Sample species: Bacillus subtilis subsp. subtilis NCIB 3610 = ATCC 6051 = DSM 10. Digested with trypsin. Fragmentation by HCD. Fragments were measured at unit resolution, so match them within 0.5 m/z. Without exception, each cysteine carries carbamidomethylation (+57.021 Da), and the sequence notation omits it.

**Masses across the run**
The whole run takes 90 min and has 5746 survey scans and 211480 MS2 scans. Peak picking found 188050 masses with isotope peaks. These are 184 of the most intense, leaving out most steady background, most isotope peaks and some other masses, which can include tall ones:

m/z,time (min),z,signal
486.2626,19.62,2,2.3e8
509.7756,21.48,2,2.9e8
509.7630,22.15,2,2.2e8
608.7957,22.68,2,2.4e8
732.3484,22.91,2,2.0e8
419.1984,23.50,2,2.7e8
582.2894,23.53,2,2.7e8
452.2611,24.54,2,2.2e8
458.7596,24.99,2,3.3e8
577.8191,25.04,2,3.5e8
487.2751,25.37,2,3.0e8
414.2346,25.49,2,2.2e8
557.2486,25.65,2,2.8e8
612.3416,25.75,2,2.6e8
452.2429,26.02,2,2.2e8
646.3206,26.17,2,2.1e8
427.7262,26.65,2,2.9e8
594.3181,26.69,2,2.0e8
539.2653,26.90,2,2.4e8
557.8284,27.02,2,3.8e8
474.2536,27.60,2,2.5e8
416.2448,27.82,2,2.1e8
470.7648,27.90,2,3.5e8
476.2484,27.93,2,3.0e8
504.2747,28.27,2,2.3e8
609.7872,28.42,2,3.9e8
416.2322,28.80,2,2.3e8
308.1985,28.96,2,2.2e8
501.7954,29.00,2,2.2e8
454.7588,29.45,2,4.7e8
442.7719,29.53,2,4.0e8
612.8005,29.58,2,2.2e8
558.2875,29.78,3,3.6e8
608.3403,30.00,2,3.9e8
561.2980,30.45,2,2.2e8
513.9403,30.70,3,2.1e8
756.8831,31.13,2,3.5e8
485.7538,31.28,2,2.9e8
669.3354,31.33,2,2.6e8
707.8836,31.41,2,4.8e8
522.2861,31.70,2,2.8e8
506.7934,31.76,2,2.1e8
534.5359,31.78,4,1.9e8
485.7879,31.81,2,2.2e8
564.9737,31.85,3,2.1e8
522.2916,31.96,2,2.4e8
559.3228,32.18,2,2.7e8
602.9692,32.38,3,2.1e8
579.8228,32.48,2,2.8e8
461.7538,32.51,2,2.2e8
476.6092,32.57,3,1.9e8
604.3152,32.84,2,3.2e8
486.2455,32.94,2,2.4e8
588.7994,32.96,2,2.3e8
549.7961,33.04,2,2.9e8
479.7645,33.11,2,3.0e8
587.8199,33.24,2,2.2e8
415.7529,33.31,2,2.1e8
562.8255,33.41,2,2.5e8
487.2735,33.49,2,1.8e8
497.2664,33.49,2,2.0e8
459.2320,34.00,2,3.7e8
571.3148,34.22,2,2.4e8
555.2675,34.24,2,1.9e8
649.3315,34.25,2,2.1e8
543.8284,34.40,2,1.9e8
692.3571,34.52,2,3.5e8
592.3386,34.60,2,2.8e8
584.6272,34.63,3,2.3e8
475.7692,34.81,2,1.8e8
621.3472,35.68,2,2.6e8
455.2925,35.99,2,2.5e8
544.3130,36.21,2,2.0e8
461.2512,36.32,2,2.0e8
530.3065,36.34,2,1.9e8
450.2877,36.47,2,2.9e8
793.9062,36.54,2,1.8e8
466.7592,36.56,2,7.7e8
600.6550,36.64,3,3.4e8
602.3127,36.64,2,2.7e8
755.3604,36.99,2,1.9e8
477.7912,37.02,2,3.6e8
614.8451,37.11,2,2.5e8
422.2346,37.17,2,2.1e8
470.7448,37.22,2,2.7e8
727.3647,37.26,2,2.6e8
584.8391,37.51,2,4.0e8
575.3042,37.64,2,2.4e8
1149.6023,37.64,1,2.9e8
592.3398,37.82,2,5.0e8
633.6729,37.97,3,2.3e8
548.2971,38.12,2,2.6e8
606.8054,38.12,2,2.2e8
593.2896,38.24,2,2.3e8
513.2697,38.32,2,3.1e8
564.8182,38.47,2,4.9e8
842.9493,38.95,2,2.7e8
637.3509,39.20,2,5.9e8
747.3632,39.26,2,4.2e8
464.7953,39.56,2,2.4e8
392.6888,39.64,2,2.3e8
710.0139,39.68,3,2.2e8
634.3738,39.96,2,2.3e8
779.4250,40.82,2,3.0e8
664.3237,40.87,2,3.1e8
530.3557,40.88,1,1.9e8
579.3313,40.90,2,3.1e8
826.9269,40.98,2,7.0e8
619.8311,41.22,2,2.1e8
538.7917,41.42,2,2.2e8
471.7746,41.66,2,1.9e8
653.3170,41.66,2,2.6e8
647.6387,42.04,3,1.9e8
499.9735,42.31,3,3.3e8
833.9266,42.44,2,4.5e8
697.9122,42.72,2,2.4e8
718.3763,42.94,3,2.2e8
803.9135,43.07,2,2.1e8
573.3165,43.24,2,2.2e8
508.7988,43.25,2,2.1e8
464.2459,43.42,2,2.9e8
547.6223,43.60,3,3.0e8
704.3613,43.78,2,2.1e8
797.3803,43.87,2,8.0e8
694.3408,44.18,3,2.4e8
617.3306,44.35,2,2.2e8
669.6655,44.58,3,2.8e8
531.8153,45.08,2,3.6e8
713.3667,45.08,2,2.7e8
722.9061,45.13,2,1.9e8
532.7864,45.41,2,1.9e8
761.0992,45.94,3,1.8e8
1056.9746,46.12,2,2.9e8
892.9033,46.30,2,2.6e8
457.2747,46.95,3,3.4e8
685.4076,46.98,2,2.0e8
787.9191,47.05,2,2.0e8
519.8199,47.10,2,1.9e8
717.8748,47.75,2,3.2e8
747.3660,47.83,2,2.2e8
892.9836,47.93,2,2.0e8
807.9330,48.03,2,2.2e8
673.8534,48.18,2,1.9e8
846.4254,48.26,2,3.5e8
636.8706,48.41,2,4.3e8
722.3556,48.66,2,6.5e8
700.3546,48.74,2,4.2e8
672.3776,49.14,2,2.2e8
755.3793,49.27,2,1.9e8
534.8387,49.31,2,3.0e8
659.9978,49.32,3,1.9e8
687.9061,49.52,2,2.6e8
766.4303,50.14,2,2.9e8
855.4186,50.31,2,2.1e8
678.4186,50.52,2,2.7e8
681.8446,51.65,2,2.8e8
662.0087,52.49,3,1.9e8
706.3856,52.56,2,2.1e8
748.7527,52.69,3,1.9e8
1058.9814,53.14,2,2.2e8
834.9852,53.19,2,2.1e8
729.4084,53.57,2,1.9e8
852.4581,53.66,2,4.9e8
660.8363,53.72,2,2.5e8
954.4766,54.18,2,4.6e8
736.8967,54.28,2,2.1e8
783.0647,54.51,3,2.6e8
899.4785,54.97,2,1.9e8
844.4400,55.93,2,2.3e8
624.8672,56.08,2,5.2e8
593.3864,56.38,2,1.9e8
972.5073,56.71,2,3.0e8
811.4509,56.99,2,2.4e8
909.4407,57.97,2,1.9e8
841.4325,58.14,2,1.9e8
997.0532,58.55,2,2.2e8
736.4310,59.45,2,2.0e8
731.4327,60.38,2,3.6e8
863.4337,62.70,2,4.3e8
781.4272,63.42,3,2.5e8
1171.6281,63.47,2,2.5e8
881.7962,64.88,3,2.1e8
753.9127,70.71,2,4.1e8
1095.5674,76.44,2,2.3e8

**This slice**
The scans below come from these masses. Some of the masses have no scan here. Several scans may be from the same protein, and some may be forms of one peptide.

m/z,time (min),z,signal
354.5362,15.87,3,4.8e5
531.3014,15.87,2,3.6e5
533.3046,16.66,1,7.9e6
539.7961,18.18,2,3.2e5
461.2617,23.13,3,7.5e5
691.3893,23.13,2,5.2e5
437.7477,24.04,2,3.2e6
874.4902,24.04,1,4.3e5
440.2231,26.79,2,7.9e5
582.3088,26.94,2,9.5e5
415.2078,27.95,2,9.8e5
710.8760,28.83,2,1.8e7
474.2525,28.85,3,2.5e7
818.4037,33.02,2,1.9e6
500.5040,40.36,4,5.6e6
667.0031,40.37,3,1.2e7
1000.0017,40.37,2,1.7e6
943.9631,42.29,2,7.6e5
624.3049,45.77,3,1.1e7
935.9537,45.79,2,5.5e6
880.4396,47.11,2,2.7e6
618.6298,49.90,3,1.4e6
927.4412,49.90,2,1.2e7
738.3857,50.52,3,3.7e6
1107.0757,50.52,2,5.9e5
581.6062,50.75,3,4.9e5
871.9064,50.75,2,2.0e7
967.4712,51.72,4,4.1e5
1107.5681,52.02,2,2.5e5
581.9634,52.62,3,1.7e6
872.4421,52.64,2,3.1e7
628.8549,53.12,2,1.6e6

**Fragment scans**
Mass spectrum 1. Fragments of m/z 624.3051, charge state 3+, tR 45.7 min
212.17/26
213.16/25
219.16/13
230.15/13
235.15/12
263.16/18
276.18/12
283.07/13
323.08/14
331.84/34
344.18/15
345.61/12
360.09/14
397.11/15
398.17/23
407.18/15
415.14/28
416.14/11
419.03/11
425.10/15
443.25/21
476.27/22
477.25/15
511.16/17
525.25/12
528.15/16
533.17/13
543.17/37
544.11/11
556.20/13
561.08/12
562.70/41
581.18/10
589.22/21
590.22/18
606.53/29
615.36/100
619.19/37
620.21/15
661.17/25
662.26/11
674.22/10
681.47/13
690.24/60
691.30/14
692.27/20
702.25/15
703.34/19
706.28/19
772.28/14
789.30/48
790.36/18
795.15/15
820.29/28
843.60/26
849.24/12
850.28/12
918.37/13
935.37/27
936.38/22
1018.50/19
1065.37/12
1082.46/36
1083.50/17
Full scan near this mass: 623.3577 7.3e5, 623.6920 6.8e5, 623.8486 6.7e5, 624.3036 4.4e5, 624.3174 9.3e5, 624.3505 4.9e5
Peak labels: {"y3 +FLK": 407.18, "y5 +PD": 619.19, "y6 +S": 706.28, "y7 +N": 820.29, "y8 +D": 935.37, "y9 +F": 1082.46, "b5": 543.17, "b6 +F": 690.24, "b6 2+": 345.61, "b7 +V": 789.30, "b7-NH3": 772.28, "b8-H2O or y8-NH3": 918.37, "b5 iso1": 544.11, "y5 iso1": 620.21, "b6 iso1": 691.30, "b7 iso1": 790.36, "y9 iso1": 1083.50}
First choice: KQGNDFVFDNSPDFLK
Confidence: secure
From: Aldo-keto reductase IolS (iolS, P46336)

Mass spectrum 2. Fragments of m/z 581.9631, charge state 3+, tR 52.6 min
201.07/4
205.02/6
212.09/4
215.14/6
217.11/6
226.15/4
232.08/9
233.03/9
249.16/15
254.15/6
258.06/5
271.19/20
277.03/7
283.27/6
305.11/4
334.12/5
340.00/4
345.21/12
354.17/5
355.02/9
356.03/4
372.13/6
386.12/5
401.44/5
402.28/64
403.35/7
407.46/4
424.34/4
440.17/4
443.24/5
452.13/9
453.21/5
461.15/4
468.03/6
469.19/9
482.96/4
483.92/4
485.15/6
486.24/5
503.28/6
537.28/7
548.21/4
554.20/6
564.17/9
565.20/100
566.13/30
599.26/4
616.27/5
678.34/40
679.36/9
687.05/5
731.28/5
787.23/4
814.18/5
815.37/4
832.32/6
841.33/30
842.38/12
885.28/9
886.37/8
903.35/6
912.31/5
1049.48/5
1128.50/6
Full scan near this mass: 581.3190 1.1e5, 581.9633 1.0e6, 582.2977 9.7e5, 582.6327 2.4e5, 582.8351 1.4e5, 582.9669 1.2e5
Peak labels: {"y2 +GR": 232.08, "y3 +I": 345.21, "y4 +G": 402.28, "y5 +Y": 565.20, "y6 +I": 678.34, "y7 +Y": 841.33, "y8 +A": 912.31, "y10 +DT": 1128.50, "y12 2+ +ML": 687.05, "b3 +NGV": 271.19, "b4 +T": 372.13, "b5 +M": 503.28, "b6 +L": 616.27, "b7 +D": 731.28, "b8 +T": 832.32, "b9 +A": 903.35, "b9 2+": 452.13, "y5-NH3": 548.21, "b3-NH3": 254.15, "b4-H2O": 354.17, "b4-NH3": 355.02, "b5-H2O": 485.15, "b6-NH3": 599.26, "b9-H2O": 885.28, "y4 iso1": 403.35, "y5 iso1": 566.13, "y6 iso1": 679.36, "y7 iso1": 842.38}
First choice: NGVTMLDTAYIYGIGR
Confidence: secure
From: Aldo-keto reductase IolS (iolS, P46336)

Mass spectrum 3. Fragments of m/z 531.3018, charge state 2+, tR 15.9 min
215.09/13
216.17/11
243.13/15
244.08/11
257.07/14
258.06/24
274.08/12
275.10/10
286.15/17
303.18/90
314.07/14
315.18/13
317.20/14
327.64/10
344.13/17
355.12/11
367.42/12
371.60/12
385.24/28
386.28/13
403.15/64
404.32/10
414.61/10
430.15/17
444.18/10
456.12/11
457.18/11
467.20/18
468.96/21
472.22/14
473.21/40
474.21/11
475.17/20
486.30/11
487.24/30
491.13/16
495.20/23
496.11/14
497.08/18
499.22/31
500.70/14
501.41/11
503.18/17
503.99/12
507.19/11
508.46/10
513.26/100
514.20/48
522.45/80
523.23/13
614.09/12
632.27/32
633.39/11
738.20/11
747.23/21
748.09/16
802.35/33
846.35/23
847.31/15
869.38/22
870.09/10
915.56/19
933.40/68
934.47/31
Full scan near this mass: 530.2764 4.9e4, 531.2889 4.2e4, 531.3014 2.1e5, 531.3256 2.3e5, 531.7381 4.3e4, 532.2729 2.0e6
Peak labels: {"y2 +KR": 303.18, "y4 +SL": 503.18, "y5 +E": 632.27, "y6 +D": 747.23, "y7 +V": 846.35, "y8 +S": 933.40, "y8 2+": 467.20, "b4": 430.15, "b8-H2O": 869.38, "precursor-H2O 2+": 522.45, "y5 iso1": 633.39, "y7 iso1": 847.31, "y8 iso1": 934.47}
First choice: KSVDESLKR
Confidence: secure
From: Aldo-keto reductase IolS (iolS, P46336)

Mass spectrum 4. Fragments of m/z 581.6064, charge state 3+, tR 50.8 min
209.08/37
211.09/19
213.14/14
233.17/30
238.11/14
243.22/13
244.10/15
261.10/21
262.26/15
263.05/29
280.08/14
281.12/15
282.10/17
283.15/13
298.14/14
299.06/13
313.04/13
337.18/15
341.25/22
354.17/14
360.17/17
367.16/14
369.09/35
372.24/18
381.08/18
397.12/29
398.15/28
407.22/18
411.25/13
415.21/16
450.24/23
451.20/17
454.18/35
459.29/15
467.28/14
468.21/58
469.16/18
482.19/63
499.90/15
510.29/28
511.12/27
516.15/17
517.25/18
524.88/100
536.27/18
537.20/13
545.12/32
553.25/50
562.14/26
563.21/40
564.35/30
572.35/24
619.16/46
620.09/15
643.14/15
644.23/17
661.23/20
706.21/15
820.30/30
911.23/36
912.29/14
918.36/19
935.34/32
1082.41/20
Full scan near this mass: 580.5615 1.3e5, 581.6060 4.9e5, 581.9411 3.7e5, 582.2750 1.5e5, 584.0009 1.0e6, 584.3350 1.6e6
Compared with scan 1, this peptide measures about 128.10 Da lighter. The peaks in common include that scan's y3, y5, y6, y7, y8 and y9. Moved by the same mass: that scan's b5 to 415.21 (b4 here), b6 to 562.14 (b5 here), b7 to 661.23 (b6 here).
Peak labels: {"y3 +FLK": 407.22, "y5 +PD": 619.16, "y6 +S": 706.21, "y7 +N": 820.30, "y8 +D": 935.34, "y8 2+": 468.21, "y9 +F": 1082.41, "b4": 415.21, "b5 +F": 562.14, "b6 +V": 661.23, "b10 2+": 563.21, "b4-H2O": 397.12, "b5-NH3": 545.12, "b6-H2O": 643.14, "b6-NH3": 644.23, "b9-H2O 2+": 510.29, "y5 iso1": 620.09}
First choice: QGNDFVFDNSPDFLK
Confidence: secure
From: Aldo-keto reductase IolS (iolS, P46336)

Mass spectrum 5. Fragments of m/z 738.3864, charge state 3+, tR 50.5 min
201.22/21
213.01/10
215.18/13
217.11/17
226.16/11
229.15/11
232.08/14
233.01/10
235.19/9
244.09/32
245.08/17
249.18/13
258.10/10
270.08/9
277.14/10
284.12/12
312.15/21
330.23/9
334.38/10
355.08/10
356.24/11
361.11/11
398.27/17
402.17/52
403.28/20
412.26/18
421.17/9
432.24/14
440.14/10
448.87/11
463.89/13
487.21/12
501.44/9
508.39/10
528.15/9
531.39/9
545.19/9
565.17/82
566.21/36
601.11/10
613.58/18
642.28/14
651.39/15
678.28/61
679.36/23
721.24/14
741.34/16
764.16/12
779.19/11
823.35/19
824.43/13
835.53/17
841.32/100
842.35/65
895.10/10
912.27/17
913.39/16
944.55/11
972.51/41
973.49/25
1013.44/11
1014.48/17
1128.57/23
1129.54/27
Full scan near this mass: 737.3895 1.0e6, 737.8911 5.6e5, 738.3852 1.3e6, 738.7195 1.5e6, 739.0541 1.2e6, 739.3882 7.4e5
Against scan 2, this peptide measures about 469.27 Da heavier. The peaks in common include scan 2's y2, y4, y5, y6, y8 and y10. Moved by the same mass: scan 2's b5 to 972.51 (b9 here).
Peak labels: {"y2 +GR": 232.08, "y4 +GI": 402.17, "y5 +Y": 565.17, "y6 +I": 678.28, "y8 +AY": 912.27, "y9 +T": 1013.44, "y10 +D": 1128.57, "b9": 972.51, "b12 2+ +LDT": 651.39, "b12-H2O 2+": 642.28, "b8 2+ or y7 2+": 421.17, "b8-H2O or y7-H2O": 823.35, "y7 or b8": 841.32, "y4 iso1": 403.28, "y5 iso1": 566.21, "y6 iso1": 679.36, "b9 iso1": 973.49}
First choice: EAIRNGVTMLDTAYIYGIGR
Confidence: secure
From: Aldo-keto reductase IolS (iolS, P46336)

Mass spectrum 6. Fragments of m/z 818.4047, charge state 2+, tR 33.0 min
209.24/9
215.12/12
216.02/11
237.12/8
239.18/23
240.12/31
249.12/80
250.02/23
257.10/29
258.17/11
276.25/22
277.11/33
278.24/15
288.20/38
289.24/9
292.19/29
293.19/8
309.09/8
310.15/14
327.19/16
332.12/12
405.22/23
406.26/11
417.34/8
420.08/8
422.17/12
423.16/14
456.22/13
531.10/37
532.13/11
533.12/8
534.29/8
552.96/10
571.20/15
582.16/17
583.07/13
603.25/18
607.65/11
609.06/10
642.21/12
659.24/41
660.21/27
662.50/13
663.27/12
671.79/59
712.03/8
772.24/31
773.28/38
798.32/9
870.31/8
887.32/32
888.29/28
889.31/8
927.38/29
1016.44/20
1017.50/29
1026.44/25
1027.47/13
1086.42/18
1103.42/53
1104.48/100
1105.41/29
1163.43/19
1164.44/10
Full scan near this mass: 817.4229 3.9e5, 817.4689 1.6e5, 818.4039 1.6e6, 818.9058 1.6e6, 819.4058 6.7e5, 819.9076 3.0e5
Peak labels: {"y2 +LR": 288.20, "y4 +NE": 531.10, "y5 +Q": 659.24, "y6 +I": 772.24, "y7 +D": 887.32, "y8 +E": 1016.44, "y9 +S": 1103.42, "b2 +LY": 277.11, "b3 +Q": 405.22, "y5-NH3": 642.21, "y7-NH3": 870.31, "y9-NH3": 1086.42, "b5-NH3": 603.25, "a2": 249.12, "y4 iso1": 532.13}
First choice: LYQQSEDIQNELR
Confidence: secure
From: Sporulation protein YpeB (ypeB, P38490)

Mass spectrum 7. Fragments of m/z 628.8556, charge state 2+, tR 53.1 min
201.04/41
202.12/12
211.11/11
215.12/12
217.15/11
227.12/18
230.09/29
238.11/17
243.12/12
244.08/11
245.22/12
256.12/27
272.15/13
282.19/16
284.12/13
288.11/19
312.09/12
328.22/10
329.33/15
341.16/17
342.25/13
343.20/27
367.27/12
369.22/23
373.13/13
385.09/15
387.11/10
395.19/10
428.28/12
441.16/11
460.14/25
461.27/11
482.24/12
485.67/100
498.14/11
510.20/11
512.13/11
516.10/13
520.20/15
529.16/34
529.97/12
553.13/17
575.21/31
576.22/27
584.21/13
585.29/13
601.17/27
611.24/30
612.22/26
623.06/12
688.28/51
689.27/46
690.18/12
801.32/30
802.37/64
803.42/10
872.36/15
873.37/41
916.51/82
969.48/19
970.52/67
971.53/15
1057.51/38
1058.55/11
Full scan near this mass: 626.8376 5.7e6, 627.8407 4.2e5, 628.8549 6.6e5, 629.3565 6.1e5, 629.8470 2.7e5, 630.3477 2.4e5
Peak labels: {"y3 +VWR": 460.14, "y4 +D": 575.21, "y5 +I": 688.28, "y6 +L": 801.32, "y7 +A": 872.36, "y8 +P": 969.48, "y8 2+": 485.67, "y9 2+ +S": 529.16, "b2 +SL": 201.04, "b3 +S": 288.11, "b4 +P": 385.09, "y2-H2O": 343.20}
First choice: SLSPALIDVWR
Confidence: secure
From: Sporulation protein YpeB (ypeB, P38490)

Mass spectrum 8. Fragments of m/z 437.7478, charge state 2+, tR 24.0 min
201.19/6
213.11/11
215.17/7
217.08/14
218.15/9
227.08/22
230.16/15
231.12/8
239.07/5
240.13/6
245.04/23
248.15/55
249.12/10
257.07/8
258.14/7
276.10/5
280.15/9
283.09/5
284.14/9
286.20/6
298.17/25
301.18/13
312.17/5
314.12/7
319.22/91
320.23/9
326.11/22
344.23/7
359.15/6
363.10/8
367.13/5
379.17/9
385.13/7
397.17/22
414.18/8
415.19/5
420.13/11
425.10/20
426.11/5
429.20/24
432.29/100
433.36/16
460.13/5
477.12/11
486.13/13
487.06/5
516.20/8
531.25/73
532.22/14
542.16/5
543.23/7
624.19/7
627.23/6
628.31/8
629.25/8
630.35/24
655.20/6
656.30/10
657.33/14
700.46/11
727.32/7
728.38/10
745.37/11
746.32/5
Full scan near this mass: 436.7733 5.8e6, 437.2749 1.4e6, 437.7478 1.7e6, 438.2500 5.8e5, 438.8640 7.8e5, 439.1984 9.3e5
Peak labels: {"y2 +TK": 248.15, "y3 +A": 319.22, "y4 +I": 432.29, "y5 +V": 531.25, "y6 +V": 630.35, "y7 +D": 745.37, "b2 +ED": 245.04, "b3 +V": 344.23, "b6 +VIA": 627.23, "b7 +T": 728.38, "y2-H2O": 230.16, "y3-H2O": 301.18, "y4-H2O": 414.18, "y7-H2O": 727.32, "b2-H2O": 227.08, "b3-H2O": 326.11, "b4-H2O": 425.10, "a2": 217.08, "b4-H2O iso1": 426.11, "y4 iso1": 433.36, "y5 iso1": 532.22, "y7 iso1": 746.32}
First choice: EDVVIATK
Confidence: secure
From: Aldo-keto reductase IolS (iolS, P46336)

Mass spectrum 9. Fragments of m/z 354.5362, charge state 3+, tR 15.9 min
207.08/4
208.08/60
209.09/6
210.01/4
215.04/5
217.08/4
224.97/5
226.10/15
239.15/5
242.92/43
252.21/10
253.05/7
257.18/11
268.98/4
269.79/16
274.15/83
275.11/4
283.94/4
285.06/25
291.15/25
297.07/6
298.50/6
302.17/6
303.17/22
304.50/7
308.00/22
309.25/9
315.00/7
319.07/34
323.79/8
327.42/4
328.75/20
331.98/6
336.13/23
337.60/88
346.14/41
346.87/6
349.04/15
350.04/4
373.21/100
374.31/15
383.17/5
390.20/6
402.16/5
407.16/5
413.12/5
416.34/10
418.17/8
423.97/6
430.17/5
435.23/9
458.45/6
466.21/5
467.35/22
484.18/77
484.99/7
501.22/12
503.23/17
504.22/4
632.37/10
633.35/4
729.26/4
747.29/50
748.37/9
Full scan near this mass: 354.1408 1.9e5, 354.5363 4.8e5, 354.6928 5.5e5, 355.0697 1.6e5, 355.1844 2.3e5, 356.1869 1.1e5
The same neutral mass as scan 3, at another charge and at about the same time. Recurring here: that scan's b4, y2, y4, y5, y6 and y8 2+.
Peak labels: {"y2 +KR": 303.17, "y3 +L": 416.34, "y4 +S": 503.23, "y4 2+": 252.21, "y5 +E": 632.37, "y6 +D": 747.29, "y8 2+ +SV": 467.35, "b4": 430.17, "b6 2+ +ES": 323.79, "b8-H2O 2+": 435.23, "y4 iso1": 504.22, "y5 iso1": 633.35, "y6 iso1": 748.37}
First choice: KSVDESLKR
Confidence: secure
From: Aldo-keto reductase IolS (iolS, P46336)

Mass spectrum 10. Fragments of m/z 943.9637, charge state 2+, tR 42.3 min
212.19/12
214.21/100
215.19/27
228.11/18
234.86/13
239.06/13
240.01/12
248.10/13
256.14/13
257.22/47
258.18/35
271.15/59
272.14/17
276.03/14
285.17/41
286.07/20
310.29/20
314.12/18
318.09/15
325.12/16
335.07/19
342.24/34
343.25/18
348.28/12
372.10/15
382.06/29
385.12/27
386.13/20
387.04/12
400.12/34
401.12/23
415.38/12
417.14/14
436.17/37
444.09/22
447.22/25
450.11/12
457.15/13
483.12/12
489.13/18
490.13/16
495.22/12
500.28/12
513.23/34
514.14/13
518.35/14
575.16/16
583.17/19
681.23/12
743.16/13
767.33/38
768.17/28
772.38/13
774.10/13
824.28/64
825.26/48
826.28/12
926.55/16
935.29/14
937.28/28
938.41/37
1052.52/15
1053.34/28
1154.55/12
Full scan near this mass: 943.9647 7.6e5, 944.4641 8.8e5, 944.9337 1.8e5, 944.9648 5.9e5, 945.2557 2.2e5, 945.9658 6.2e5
Peak labels: {"y2 +TK": 248.10, "y3 +S": 335.07, "y4 +T": 436.17, "y5 +F": 583.17, "y7 +PS": 767.33, "y8 +G": 824.28, "y9 +L": 937.28, "y10 +D": 1052.52, "b2 +NV": 214.21, "b3 +G": 271.15, "b4 +A": 342.24, "b5 +F": 489.13, "y3-NH3": 318.09, "b4-NH3": 325.12, "a4": 314.12}
First choice: NVGAFSTGTDLGPSFTSTK
Confidence: secure
From: Sporulation protein YpeB (ypeB, P38490)

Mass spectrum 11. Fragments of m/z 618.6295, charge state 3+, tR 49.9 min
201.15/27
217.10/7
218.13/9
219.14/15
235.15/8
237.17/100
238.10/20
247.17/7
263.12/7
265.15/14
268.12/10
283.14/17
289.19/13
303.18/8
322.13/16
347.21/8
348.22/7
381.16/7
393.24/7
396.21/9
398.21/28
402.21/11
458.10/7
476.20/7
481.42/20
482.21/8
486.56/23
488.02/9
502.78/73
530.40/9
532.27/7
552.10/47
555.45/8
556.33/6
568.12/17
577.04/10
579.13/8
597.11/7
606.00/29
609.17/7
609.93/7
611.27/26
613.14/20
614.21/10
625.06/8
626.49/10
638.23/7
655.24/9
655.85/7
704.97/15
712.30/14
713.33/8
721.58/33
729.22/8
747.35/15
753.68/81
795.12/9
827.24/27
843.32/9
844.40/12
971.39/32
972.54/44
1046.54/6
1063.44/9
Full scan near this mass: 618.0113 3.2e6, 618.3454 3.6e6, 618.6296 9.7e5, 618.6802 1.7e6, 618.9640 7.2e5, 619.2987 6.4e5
Peak labels: {"y6": 747.35, "y9 +DNS": 1063.44, "y9 2+": 532.27, "y10 2+ +F": 606.00, "y11 2+ +V": 655.24, "y12 2+ +F": 729.22, "y12 3+": 486.56, "y14 2+ +ND": 843.32, "b3 +(pyro)-QGN": 283.14, "b4 +D": 398.21, "y9-NH3": 1046.54, "b3-H2O": 265.15, "b4-NH3": 381.16}
First choice: (pyro)-QGNDFVFDNSPDFLKK
Confidence: probable
From: Aldo-keto reductase IolS (iolS, P46336)

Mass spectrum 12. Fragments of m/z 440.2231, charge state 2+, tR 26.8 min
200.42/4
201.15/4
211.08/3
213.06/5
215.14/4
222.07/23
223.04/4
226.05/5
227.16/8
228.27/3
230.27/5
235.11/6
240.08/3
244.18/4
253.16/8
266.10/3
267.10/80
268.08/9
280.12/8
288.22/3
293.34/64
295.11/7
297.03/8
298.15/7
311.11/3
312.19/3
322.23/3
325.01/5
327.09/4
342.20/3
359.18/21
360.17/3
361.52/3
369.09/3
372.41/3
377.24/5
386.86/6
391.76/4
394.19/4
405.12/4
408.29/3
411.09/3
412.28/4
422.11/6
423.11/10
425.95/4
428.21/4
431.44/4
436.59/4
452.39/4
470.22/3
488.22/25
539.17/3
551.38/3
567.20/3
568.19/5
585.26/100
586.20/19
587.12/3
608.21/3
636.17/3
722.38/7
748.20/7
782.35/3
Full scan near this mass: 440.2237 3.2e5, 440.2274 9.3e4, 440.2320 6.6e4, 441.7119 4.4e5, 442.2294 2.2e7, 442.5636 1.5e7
Peak labels: {"y2 +IR": 288.22, "y3 +A": 359.18, "y4 +E": 488.22, "y5 +P": 585.26, "y5 2+": 293.34, "b2 +MY": 295.11, "y3-NH3": 342.20, "y4-H2O": 470.22, "a2": 267.10, "y3 iso1": 360.17, "y5 iso1": 586.20}
First choice: MYPEAIR
Confidence: secure
From: Sporulation protein YpeB (ypeB, P38490)

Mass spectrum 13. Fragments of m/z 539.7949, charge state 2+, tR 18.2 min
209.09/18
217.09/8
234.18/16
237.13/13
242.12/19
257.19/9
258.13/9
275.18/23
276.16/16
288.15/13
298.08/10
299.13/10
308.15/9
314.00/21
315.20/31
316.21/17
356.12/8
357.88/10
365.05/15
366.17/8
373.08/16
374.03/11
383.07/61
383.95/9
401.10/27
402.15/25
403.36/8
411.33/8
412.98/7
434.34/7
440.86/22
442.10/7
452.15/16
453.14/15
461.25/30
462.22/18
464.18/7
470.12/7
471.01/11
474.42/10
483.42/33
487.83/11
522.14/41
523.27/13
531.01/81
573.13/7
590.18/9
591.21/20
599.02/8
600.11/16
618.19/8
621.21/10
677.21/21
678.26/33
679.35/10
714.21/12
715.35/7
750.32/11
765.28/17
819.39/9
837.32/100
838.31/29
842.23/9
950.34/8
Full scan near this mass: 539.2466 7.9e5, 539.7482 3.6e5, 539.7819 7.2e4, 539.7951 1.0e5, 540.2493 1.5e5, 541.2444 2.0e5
Peak labels: {"y2 +SK": 234.18, "y4 +VM": 464.18, "b2 +HV": 237.13, "y2-NH3": 217.09, "a2": 209.09, "y6 2+ or b6 2+": 357.88, "y3 or b3": 365.05, "y6 or b6": 714.21, "precursor-H2O 2+": 531.01}
First choice: HVQHLVMSK
Confidence: probable
From: Sporulation protein YpeB (ypeB, P38490)

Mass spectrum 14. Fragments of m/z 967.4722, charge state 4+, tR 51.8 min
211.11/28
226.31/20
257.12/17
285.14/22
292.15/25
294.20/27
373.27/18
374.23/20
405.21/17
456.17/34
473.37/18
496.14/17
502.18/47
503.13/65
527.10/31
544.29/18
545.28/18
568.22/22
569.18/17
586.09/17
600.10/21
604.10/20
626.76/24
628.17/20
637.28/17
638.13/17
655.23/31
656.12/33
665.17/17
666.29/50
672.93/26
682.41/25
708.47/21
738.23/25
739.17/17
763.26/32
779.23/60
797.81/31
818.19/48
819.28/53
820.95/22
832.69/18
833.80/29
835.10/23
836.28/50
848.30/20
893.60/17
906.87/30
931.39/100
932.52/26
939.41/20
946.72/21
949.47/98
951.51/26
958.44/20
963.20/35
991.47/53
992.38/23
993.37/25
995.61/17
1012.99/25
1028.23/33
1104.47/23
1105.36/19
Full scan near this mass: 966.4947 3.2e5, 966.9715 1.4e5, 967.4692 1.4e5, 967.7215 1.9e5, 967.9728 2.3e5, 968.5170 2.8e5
Peak labels: {"y2 +M(ox)K": 294.20, "y7": 836.28, "y10 2+ +EAV": 568.22, "y18 2+": 1028.23, "y21 3+ +IHF": 818.19, "b5": 600.10, "b6 +Y": 763.26, "b8 +ID": 991.47, "b8 2+": 496.14, "b9 +L": 1104.47, "b14 2+": 906.87, "b16 2+ +PD": 1012.99, "b19 3+ +EHT": 797.81, "y3-H2O": 405.21, "b8 iso1": 992.38, "b9 iso1": 1105.36}
First choice: RLNTDYIDLFYIHFPDEHTPKDEAVNALN(deam)EM(ox)K picked at isotope +1
Confidence: uncertain
Also possible: RLNTDYIDLFYIHFPDEHTPKDEAVN(deam)ALNEM(ox)K picked at isotope +1 [outside chance]; RLNTDYIDLFYIHFPDEHTPKDEAVNALNEM(ox)K picked at isotope +2 [outside chance]
Deamidation and a 13C precursor both add about 1 Da.
From: Aldo-keto reductase IolS (iolS, P46336), if the peptide is right

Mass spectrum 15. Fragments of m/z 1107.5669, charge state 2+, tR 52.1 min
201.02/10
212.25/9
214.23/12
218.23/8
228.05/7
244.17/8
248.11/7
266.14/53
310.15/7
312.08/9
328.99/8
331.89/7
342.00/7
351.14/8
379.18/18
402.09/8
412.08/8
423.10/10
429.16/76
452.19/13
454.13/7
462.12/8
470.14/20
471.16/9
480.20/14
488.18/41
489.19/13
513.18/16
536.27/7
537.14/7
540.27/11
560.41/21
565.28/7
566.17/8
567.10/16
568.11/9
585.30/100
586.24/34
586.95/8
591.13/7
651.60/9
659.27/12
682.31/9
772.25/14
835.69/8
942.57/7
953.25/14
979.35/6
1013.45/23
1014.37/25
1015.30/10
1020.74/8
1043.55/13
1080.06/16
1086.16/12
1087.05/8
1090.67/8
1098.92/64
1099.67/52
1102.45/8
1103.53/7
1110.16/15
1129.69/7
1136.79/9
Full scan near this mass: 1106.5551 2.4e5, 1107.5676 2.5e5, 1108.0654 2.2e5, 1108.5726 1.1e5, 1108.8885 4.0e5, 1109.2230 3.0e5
Peak labels: {"y4": 402.09, "y5 +Y": 565.28, "y9": 1013.45, "b2 +EA": 201.02, "b4 +IR": 470.14, "b5 +N(deam)": 585.30, "b4-H2O": 452.19, "b5-H2O": 567.10, "precursor-H2O 2+": 1098.92, "b5 iso1": 586.24}
First choice: EAIRN(deam)GVTMLDTAYIYGIGR
Confidence: outside chance
From: Aldo-keto reductase IolS (iolS, P46336), if the peptide is right

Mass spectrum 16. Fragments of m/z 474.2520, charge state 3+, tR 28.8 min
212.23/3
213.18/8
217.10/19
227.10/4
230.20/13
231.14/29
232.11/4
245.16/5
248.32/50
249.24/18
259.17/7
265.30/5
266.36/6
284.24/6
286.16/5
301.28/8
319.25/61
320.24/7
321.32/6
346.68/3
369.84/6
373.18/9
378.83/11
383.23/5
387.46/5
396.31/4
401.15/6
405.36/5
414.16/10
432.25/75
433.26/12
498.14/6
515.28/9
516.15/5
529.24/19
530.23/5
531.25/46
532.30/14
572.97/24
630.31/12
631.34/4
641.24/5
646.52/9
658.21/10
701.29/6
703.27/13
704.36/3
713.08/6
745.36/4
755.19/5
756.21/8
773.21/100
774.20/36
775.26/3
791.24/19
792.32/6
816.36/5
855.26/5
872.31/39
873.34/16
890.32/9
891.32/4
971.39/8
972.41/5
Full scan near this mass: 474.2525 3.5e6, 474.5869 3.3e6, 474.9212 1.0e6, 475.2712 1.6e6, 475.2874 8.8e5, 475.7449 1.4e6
Against scan 8, the neutral mass is about 546.25 Da heavier. Shared peaks include that scan's y2, y3, y4, y5, y6 and y7. Shifted by that mass: scan 8's b2 to 791.24 (b6 here), b3 to 890.32 (b7 here).
Peak labels: {"y2 +TK": 248.32, "y3 +A": 319.25, "y4 +I": 432.25, "y5 +V": 531.25, "y6 +V": 630.31, "y7 +D": 745.36, "y10 2+ +NRE": 572.97, "y11 2+ +F": 646.52, "b6": 791.24, "b6 2+": 396.31, "b7 +V": 890.32, "y2-H2O": 230.20, "y2-NH3": 231.14, "y3-H2O": 301.28, "y4-H2O": 414.16, "b4-H2O": 529.24, "b5-H2O": 658.21, "b7-H2O": 872.31, "b8-H2O": 971.39, "y7 2+ or b3-H2O": 373.18, "y4 iso1": 433.26, "y5 iso1": 532.30, "y6 iso1": 631.34, "b6 iso1": 792.32, "b7-H2O iso1": 873.34, "b7 iso1": 891.32}
First choice: EFNREDVVIATK
Confidence: secure
From: Aldo-keto reductase IolS (iolS, P46336)

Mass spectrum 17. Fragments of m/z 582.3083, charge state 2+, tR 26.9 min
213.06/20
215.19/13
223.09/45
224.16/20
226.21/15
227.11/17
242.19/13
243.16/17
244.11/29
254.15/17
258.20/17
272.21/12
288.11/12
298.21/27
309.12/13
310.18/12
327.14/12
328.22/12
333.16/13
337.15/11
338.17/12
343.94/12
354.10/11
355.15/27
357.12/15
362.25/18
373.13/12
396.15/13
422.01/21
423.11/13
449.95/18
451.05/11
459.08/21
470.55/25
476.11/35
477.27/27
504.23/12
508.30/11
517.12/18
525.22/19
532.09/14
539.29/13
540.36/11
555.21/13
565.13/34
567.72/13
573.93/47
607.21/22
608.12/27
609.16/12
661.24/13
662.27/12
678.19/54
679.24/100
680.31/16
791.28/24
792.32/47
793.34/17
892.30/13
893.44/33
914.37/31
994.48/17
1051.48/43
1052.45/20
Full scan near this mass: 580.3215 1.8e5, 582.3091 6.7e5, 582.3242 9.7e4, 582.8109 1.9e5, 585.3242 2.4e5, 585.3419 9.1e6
Peak labels: {"y3 +SQK": 362.25, "y4 +N": 476.11, "y5 +M": 607.21, "y6 +A": 678.19, "y7 +L": 791.28, "y7 2+": 396.15, "y8 +T": 892.30, "b3 +IGT": 272.21, "b4 +T": 373.13, "y4-NH3": 459.08, "y6-NH3": 661.24, "b3-H2O": 254.15, "b4-H2O": 355.15, "b6-H2O": 539.29, "a3": 244.11}
First choice: IGTTLAMNSQK
Confidence: secure
From: Sporulation protein YpeB (ypeB, P38490)

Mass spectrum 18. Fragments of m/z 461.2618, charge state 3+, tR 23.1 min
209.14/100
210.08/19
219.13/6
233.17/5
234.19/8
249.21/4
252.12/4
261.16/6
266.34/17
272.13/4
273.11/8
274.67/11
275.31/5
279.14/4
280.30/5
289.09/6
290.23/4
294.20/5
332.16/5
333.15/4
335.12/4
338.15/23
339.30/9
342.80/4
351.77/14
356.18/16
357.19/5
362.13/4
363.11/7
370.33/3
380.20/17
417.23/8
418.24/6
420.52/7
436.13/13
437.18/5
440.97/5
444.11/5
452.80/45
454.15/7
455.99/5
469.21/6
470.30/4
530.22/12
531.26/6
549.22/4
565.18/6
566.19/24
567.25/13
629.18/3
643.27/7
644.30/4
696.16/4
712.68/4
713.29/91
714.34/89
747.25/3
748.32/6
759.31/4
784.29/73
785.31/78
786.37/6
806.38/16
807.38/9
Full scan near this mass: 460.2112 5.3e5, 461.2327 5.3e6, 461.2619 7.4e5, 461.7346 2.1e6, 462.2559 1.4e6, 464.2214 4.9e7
Peak labels: {"y2 +NR": 289.09, "y3 +Q": 417.23, "y3 2+": 209.14, "y4 +I": 530.22, "y5 +L": 643.27, "y6 +Y": 806.38, "b4": 380.20, "y5 iso1": 644.30, "y6 iso1": 807.38}
First choice: KGGHPVYLIQNR
Confidence: secure
From: Sporulation protein YpeB (ypeB, P38490)

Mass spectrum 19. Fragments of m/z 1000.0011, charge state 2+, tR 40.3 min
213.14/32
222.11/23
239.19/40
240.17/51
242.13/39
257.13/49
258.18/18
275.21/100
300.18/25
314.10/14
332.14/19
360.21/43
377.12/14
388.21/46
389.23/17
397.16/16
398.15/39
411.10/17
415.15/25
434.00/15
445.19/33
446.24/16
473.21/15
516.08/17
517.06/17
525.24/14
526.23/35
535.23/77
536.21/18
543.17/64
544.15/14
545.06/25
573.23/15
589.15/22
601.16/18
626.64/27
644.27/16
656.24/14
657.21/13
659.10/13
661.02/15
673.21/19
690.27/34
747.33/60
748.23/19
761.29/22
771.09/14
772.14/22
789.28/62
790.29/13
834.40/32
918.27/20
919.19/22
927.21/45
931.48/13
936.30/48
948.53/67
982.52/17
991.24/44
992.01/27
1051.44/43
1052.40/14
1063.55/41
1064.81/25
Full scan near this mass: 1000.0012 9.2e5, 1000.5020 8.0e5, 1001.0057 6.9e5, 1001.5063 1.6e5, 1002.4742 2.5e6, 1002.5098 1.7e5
Compared with scan 1, this peptide measures about 128.09 Da heavier. Shared peaks include that scan's b5, b6 and b7. Moved by the same mass: scan 1's y3 to 535.23 (y4 here), y5 to 747.33 (y6 here), y6 to 834.40 (y7 here), y7 to 948.53 (y8 here), y8 to 1063.55 (y9 here).
Peak labels: {"y2 +KK": 275.21, "y3 +L": 388.21, "y4 +F": 535.23, "y6 +PD": 747.33, "y7 +S": 834.40, "y8 +N": 948.53, "y9 +D": 1063.55, "b2 +KQ": 257.13, "b3 +G": 314.10, "b5 +ND": 543.17, "b6 +F": 690.27, "b7 +V": 789.28, "b8 +F": 936.30, "b9 +D": 1051.44, "b4-NH3": 411.10, "b5-H2O": 525.24, "b6-NH3": 673.21, "a7": 761.29, "b9 2+ or b5-NH3": 526.23, "precursor-H2O 2+": 991.24, "y3 iso1": 389.23, "y4 iso1": 536.21, "b5 iso1": 544.15, "y6 iso1": 748.23, "b7 iso1": 790.29, "b9 iso1": 1052.40}
First choice: KQGNDFVFDNSPDFLKK
Confidence: secure
From: Aldo-keto reductase IolS (iolS, P46336)

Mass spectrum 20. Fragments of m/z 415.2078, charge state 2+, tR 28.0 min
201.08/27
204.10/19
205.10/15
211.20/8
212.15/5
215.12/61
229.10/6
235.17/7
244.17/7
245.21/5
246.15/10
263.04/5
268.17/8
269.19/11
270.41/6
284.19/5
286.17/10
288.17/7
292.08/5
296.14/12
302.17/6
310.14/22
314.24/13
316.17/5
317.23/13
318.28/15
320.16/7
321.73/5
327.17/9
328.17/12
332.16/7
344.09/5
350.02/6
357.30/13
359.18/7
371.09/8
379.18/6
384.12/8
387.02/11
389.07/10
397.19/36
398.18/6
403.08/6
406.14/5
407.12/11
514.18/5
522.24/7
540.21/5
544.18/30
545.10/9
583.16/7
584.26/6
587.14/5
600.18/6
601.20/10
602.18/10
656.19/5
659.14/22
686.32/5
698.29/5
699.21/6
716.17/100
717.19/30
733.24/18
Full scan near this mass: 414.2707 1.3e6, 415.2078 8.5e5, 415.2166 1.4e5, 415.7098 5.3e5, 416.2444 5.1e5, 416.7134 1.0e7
Peak labels: {"y2 +YK": 310.14, "y3 +S": 397.19, "y4 +F": 544.18, "y5 +D": 659.14, "y6 +G": 716.17, "b3 +IGD": 286.17, "y2-H2O": 292.08, "y3-H2O": 379.18, "y6-H2O": 698.29, "y6-NH3": 699.21, "b3-H2O": 268.17, "y3 iso1": 398.18, "y4 iso1": 545.10, "y6 iso1": 717.19}
First choice: IGDFSYK
Confidence: probable
From: Sporulation protein YpeB (ypeB, P38490)

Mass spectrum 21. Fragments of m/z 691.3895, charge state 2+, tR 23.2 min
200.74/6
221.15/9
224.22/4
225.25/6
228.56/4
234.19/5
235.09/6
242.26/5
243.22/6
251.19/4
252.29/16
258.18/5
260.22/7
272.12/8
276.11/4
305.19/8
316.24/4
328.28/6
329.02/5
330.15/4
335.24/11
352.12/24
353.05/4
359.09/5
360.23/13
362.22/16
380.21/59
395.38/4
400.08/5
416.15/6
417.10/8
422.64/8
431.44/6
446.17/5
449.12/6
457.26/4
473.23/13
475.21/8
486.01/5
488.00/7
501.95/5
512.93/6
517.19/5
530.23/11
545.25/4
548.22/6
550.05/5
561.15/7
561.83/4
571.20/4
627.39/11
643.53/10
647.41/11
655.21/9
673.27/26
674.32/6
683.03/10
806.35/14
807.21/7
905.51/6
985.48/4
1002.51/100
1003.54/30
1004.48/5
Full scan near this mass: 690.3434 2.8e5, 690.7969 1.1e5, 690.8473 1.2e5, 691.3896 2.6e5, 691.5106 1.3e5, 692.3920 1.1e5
Same neutral mass as scan 18, in a different charge state and at about the same time. Recurring here: that scan's b4, y3, y4, y5 and y6.
Peak labels: {"y3 +QNR": 417.10, "y4 +I": 530.23, "y5 +L": 643.53, "y6 +Y": 806.35, "y7 +V": 905.51, "y8 +P": 1002.51, "y11 2+ +GGH": 627.39, "b3 +KGG": 243.22, "b4 +H": 380.21, "y2-NH3": 272.12, "y3-NH3": 400.08, "y8-NH3": 985.48, "b4-H2O": 362.22, "a4": 352.12, "a5": 449.12, "y6 iso1": 807.21, "y8 iso1": 1003.54}
First choice: KGGHPVYLIQNR
Confidence: secure
From: Sporulation protein YpeB (ypeB, P38490)

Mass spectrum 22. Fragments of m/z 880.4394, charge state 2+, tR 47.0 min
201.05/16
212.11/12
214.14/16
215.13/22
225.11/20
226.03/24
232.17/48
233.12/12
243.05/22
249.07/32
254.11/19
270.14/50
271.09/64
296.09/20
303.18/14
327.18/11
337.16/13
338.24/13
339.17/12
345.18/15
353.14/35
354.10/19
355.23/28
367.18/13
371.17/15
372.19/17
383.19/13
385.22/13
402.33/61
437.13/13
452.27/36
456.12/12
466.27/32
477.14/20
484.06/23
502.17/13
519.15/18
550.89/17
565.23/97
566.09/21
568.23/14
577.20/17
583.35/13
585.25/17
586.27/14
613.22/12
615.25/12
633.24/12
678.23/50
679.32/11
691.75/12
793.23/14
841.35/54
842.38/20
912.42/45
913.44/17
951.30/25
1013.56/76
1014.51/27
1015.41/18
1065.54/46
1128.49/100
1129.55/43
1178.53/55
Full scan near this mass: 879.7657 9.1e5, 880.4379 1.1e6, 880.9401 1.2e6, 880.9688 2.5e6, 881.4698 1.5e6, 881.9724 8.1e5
Against scan 2, the neutral mass is about 16.00 Da heavier. Recurring here: that scan's y2, y3, y4, y5, y6, y7, y8 and y10. Shifted by that mass: that scan's b5 to 519.15.
Peak labels: {"y2 +GR": 232.17, "y3 +I": 345.18, "y4 +G": 402.33, "y5 +Y": 565.23, "y6 +I": 678.23, "y7 +Y": 841.35, "y8 +A": 912.42, "y9 +T": 1013.56, "y10 +D": 1128.49, "b3 +NGV": 271.09, "b4 +T": 372.19, "b5 +M(ox)": 519.15, "y2-H2O": 214.14, "y3-H2O": 327.18, "b3-NH3": 254.11, "b5-NH3": 502.17, "b6-NH3": 615.25, "a3": 243.05, "y5 iso1": 566.09, "y6 iso1": 679.32, "y7 iso1": 842.38, "y8 iso1": 913.44, "y9 iso1": 1014.51, "y10 iso1": 1129.55}
First choice: NGVTM(ox)LDTAYIYGIGR
Confidence: secure
From: Aldo-keto reductase IolS (iolS, P46336)

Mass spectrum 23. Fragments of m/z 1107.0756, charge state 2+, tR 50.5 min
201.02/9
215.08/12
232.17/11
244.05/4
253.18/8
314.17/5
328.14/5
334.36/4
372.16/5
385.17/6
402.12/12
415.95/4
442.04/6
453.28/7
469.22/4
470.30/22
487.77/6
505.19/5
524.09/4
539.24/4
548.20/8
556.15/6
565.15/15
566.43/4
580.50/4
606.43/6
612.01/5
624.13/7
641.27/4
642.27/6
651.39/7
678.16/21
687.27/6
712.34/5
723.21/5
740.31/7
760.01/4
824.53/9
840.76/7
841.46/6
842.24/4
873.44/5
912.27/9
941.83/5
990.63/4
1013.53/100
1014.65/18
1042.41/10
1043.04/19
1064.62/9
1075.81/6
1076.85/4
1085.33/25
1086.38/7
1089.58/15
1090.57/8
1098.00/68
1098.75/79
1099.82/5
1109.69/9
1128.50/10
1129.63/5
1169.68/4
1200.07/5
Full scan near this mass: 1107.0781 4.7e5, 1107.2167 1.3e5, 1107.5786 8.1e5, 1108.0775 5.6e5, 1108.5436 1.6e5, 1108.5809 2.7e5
Same neutral mass as scan 5, at another charge and at about the same time. Shared peaks include scan 5's y2, y4, y5, y6, y8, y9 and y10.
Peak labels: {"y2 +GR": 232.17, "y4 +GI": 402.12, "y5 +Y": 565.15, "y6 +I": 678.16, "y8 +AY": 912.27, "y9 +T": 1013.53, "y10 +D": 1128.50, "y19 2+": 1043.04, "b2 +EA": 201.02, "b3 +I": 314.17, "b4 +R": 470.30, "b6 +NG": 641.27, "b7 +V": 740.31, "b10 +TML": 1085.33, "y2-NH3": 215.08, "y3-NH3": 328.14, "y4-NH3": 385.17, "y5-NH3": 548.20, "b4-NH3": 453.28, "b6-NH3": 624.13, "b7-NH3": 723.21, "a4": 442.04, "a7": 712.34, "b8-NH3 or y7-NH3": 824.53, "precursor-H2O 2+": 1098.00, "y9 iso1": 1014.65, "b10 iso1": 1086.38, "y10 iso1": 1129.63}
First choice: EAIRNGVTMLDTAYIYGIGR
Confidence: secure
From: Aldo-keto reductase IolS (iolS, P46336)

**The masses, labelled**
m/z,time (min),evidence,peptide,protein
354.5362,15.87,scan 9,KSVDESLKR,iolS
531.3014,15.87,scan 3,KSVDESLKR,iolS
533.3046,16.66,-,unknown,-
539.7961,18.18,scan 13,HVQHLVMSK,ypeB
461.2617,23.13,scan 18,KGGHPVYLIQNR,ypeB
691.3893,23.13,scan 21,KGGHPVYLIQNR,ypeB
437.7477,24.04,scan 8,EDVVIATK,iolS
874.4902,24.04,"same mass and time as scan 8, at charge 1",EDVVIATK,iolS
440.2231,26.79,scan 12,MYPEAIR,ypeB
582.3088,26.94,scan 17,IGTTLAMNSQK,ypeB
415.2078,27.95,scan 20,IGDFSYK,ypeB
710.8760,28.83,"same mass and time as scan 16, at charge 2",EFNREDVVIATK,iolS
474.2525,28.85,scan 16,EFNREDVVIATK,iolS
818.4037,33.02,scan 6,LYQQSEDIQNELR,ypeB
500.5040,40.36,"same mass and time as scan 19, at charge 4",KQGNDFVFDNSPDFLKK,iolS
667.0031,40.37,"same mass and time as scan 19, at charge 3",KQGNDFVFDNSPDFLKK,iolS
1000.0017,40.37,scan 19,KQGNDFVFDNSPDFLKK,iolS
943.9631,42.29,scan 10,NVGAFSTGTDLGPSFTSTK,ypeB
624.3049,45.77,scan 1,KQGNDFVFDNSPDFLK,iolS
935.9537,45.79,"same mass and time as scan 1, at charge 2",KQGNDFVFDNSPDFLK,iolS
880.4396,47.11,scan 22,NGVTM(ox)LDTAYIYGIGR,iolS
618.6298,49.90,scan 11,(pyro)-QGNDFVFDNSPDFLKK,iolS
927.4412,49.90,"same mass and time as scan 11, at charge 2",(pyro)-QGNDFVFDNSPDFLKK,iolS
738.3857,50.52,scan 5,EAIRNGVTMLDTAYIYGIGR,iolS
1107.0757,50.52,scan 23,EAIRNGVTMLDTAYIYGIGR,iolS
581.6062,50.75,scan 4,QGNDFVFDNSPDFLK,iolS
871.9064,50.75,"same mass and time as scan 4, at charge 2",QGNDFVFDNSPDFLK,iolS
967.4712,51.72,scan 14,RLNTDYIDLFYIHFPDEHTPKDEAVNALN(deam)EM(ox)K picked at isotope +1 (only a guess),"iolS, if the peptide is right"
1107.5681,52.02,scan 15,EAIRN(deam)GVTMLDTAYIYGIGR (only a guess),"iolS, if the peptide is right"
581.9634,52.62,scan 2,NGVTMLDTAYIYGIGR,iolS
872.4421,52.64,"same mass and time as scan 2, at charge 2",NGVTMLDTAYIYGIGR,iolS
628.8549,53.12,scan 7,SLSPALIDVWR,ypeB

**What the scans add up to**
- Scans 1, 2, 3, 4, 5, 8, 9, 11, 16, 19, 22 and 23: 9 peptides of Aldo-keto reductase IolS (iolS, P46336). These scans cover residues 43-62, 73-84 and 89-113 of its 310 residues. Scans 14 and 15 may belong here too.
- Scans 6, 7, 10, 12, 13, 17, 18, 20 and 21: 8 peptides of Sporulation protein YpeB (ypeB, P38490). These scans cover residues 57-78, 107-113, 135-156, 188-206, 274-285 and 340-346 of its 450 residues.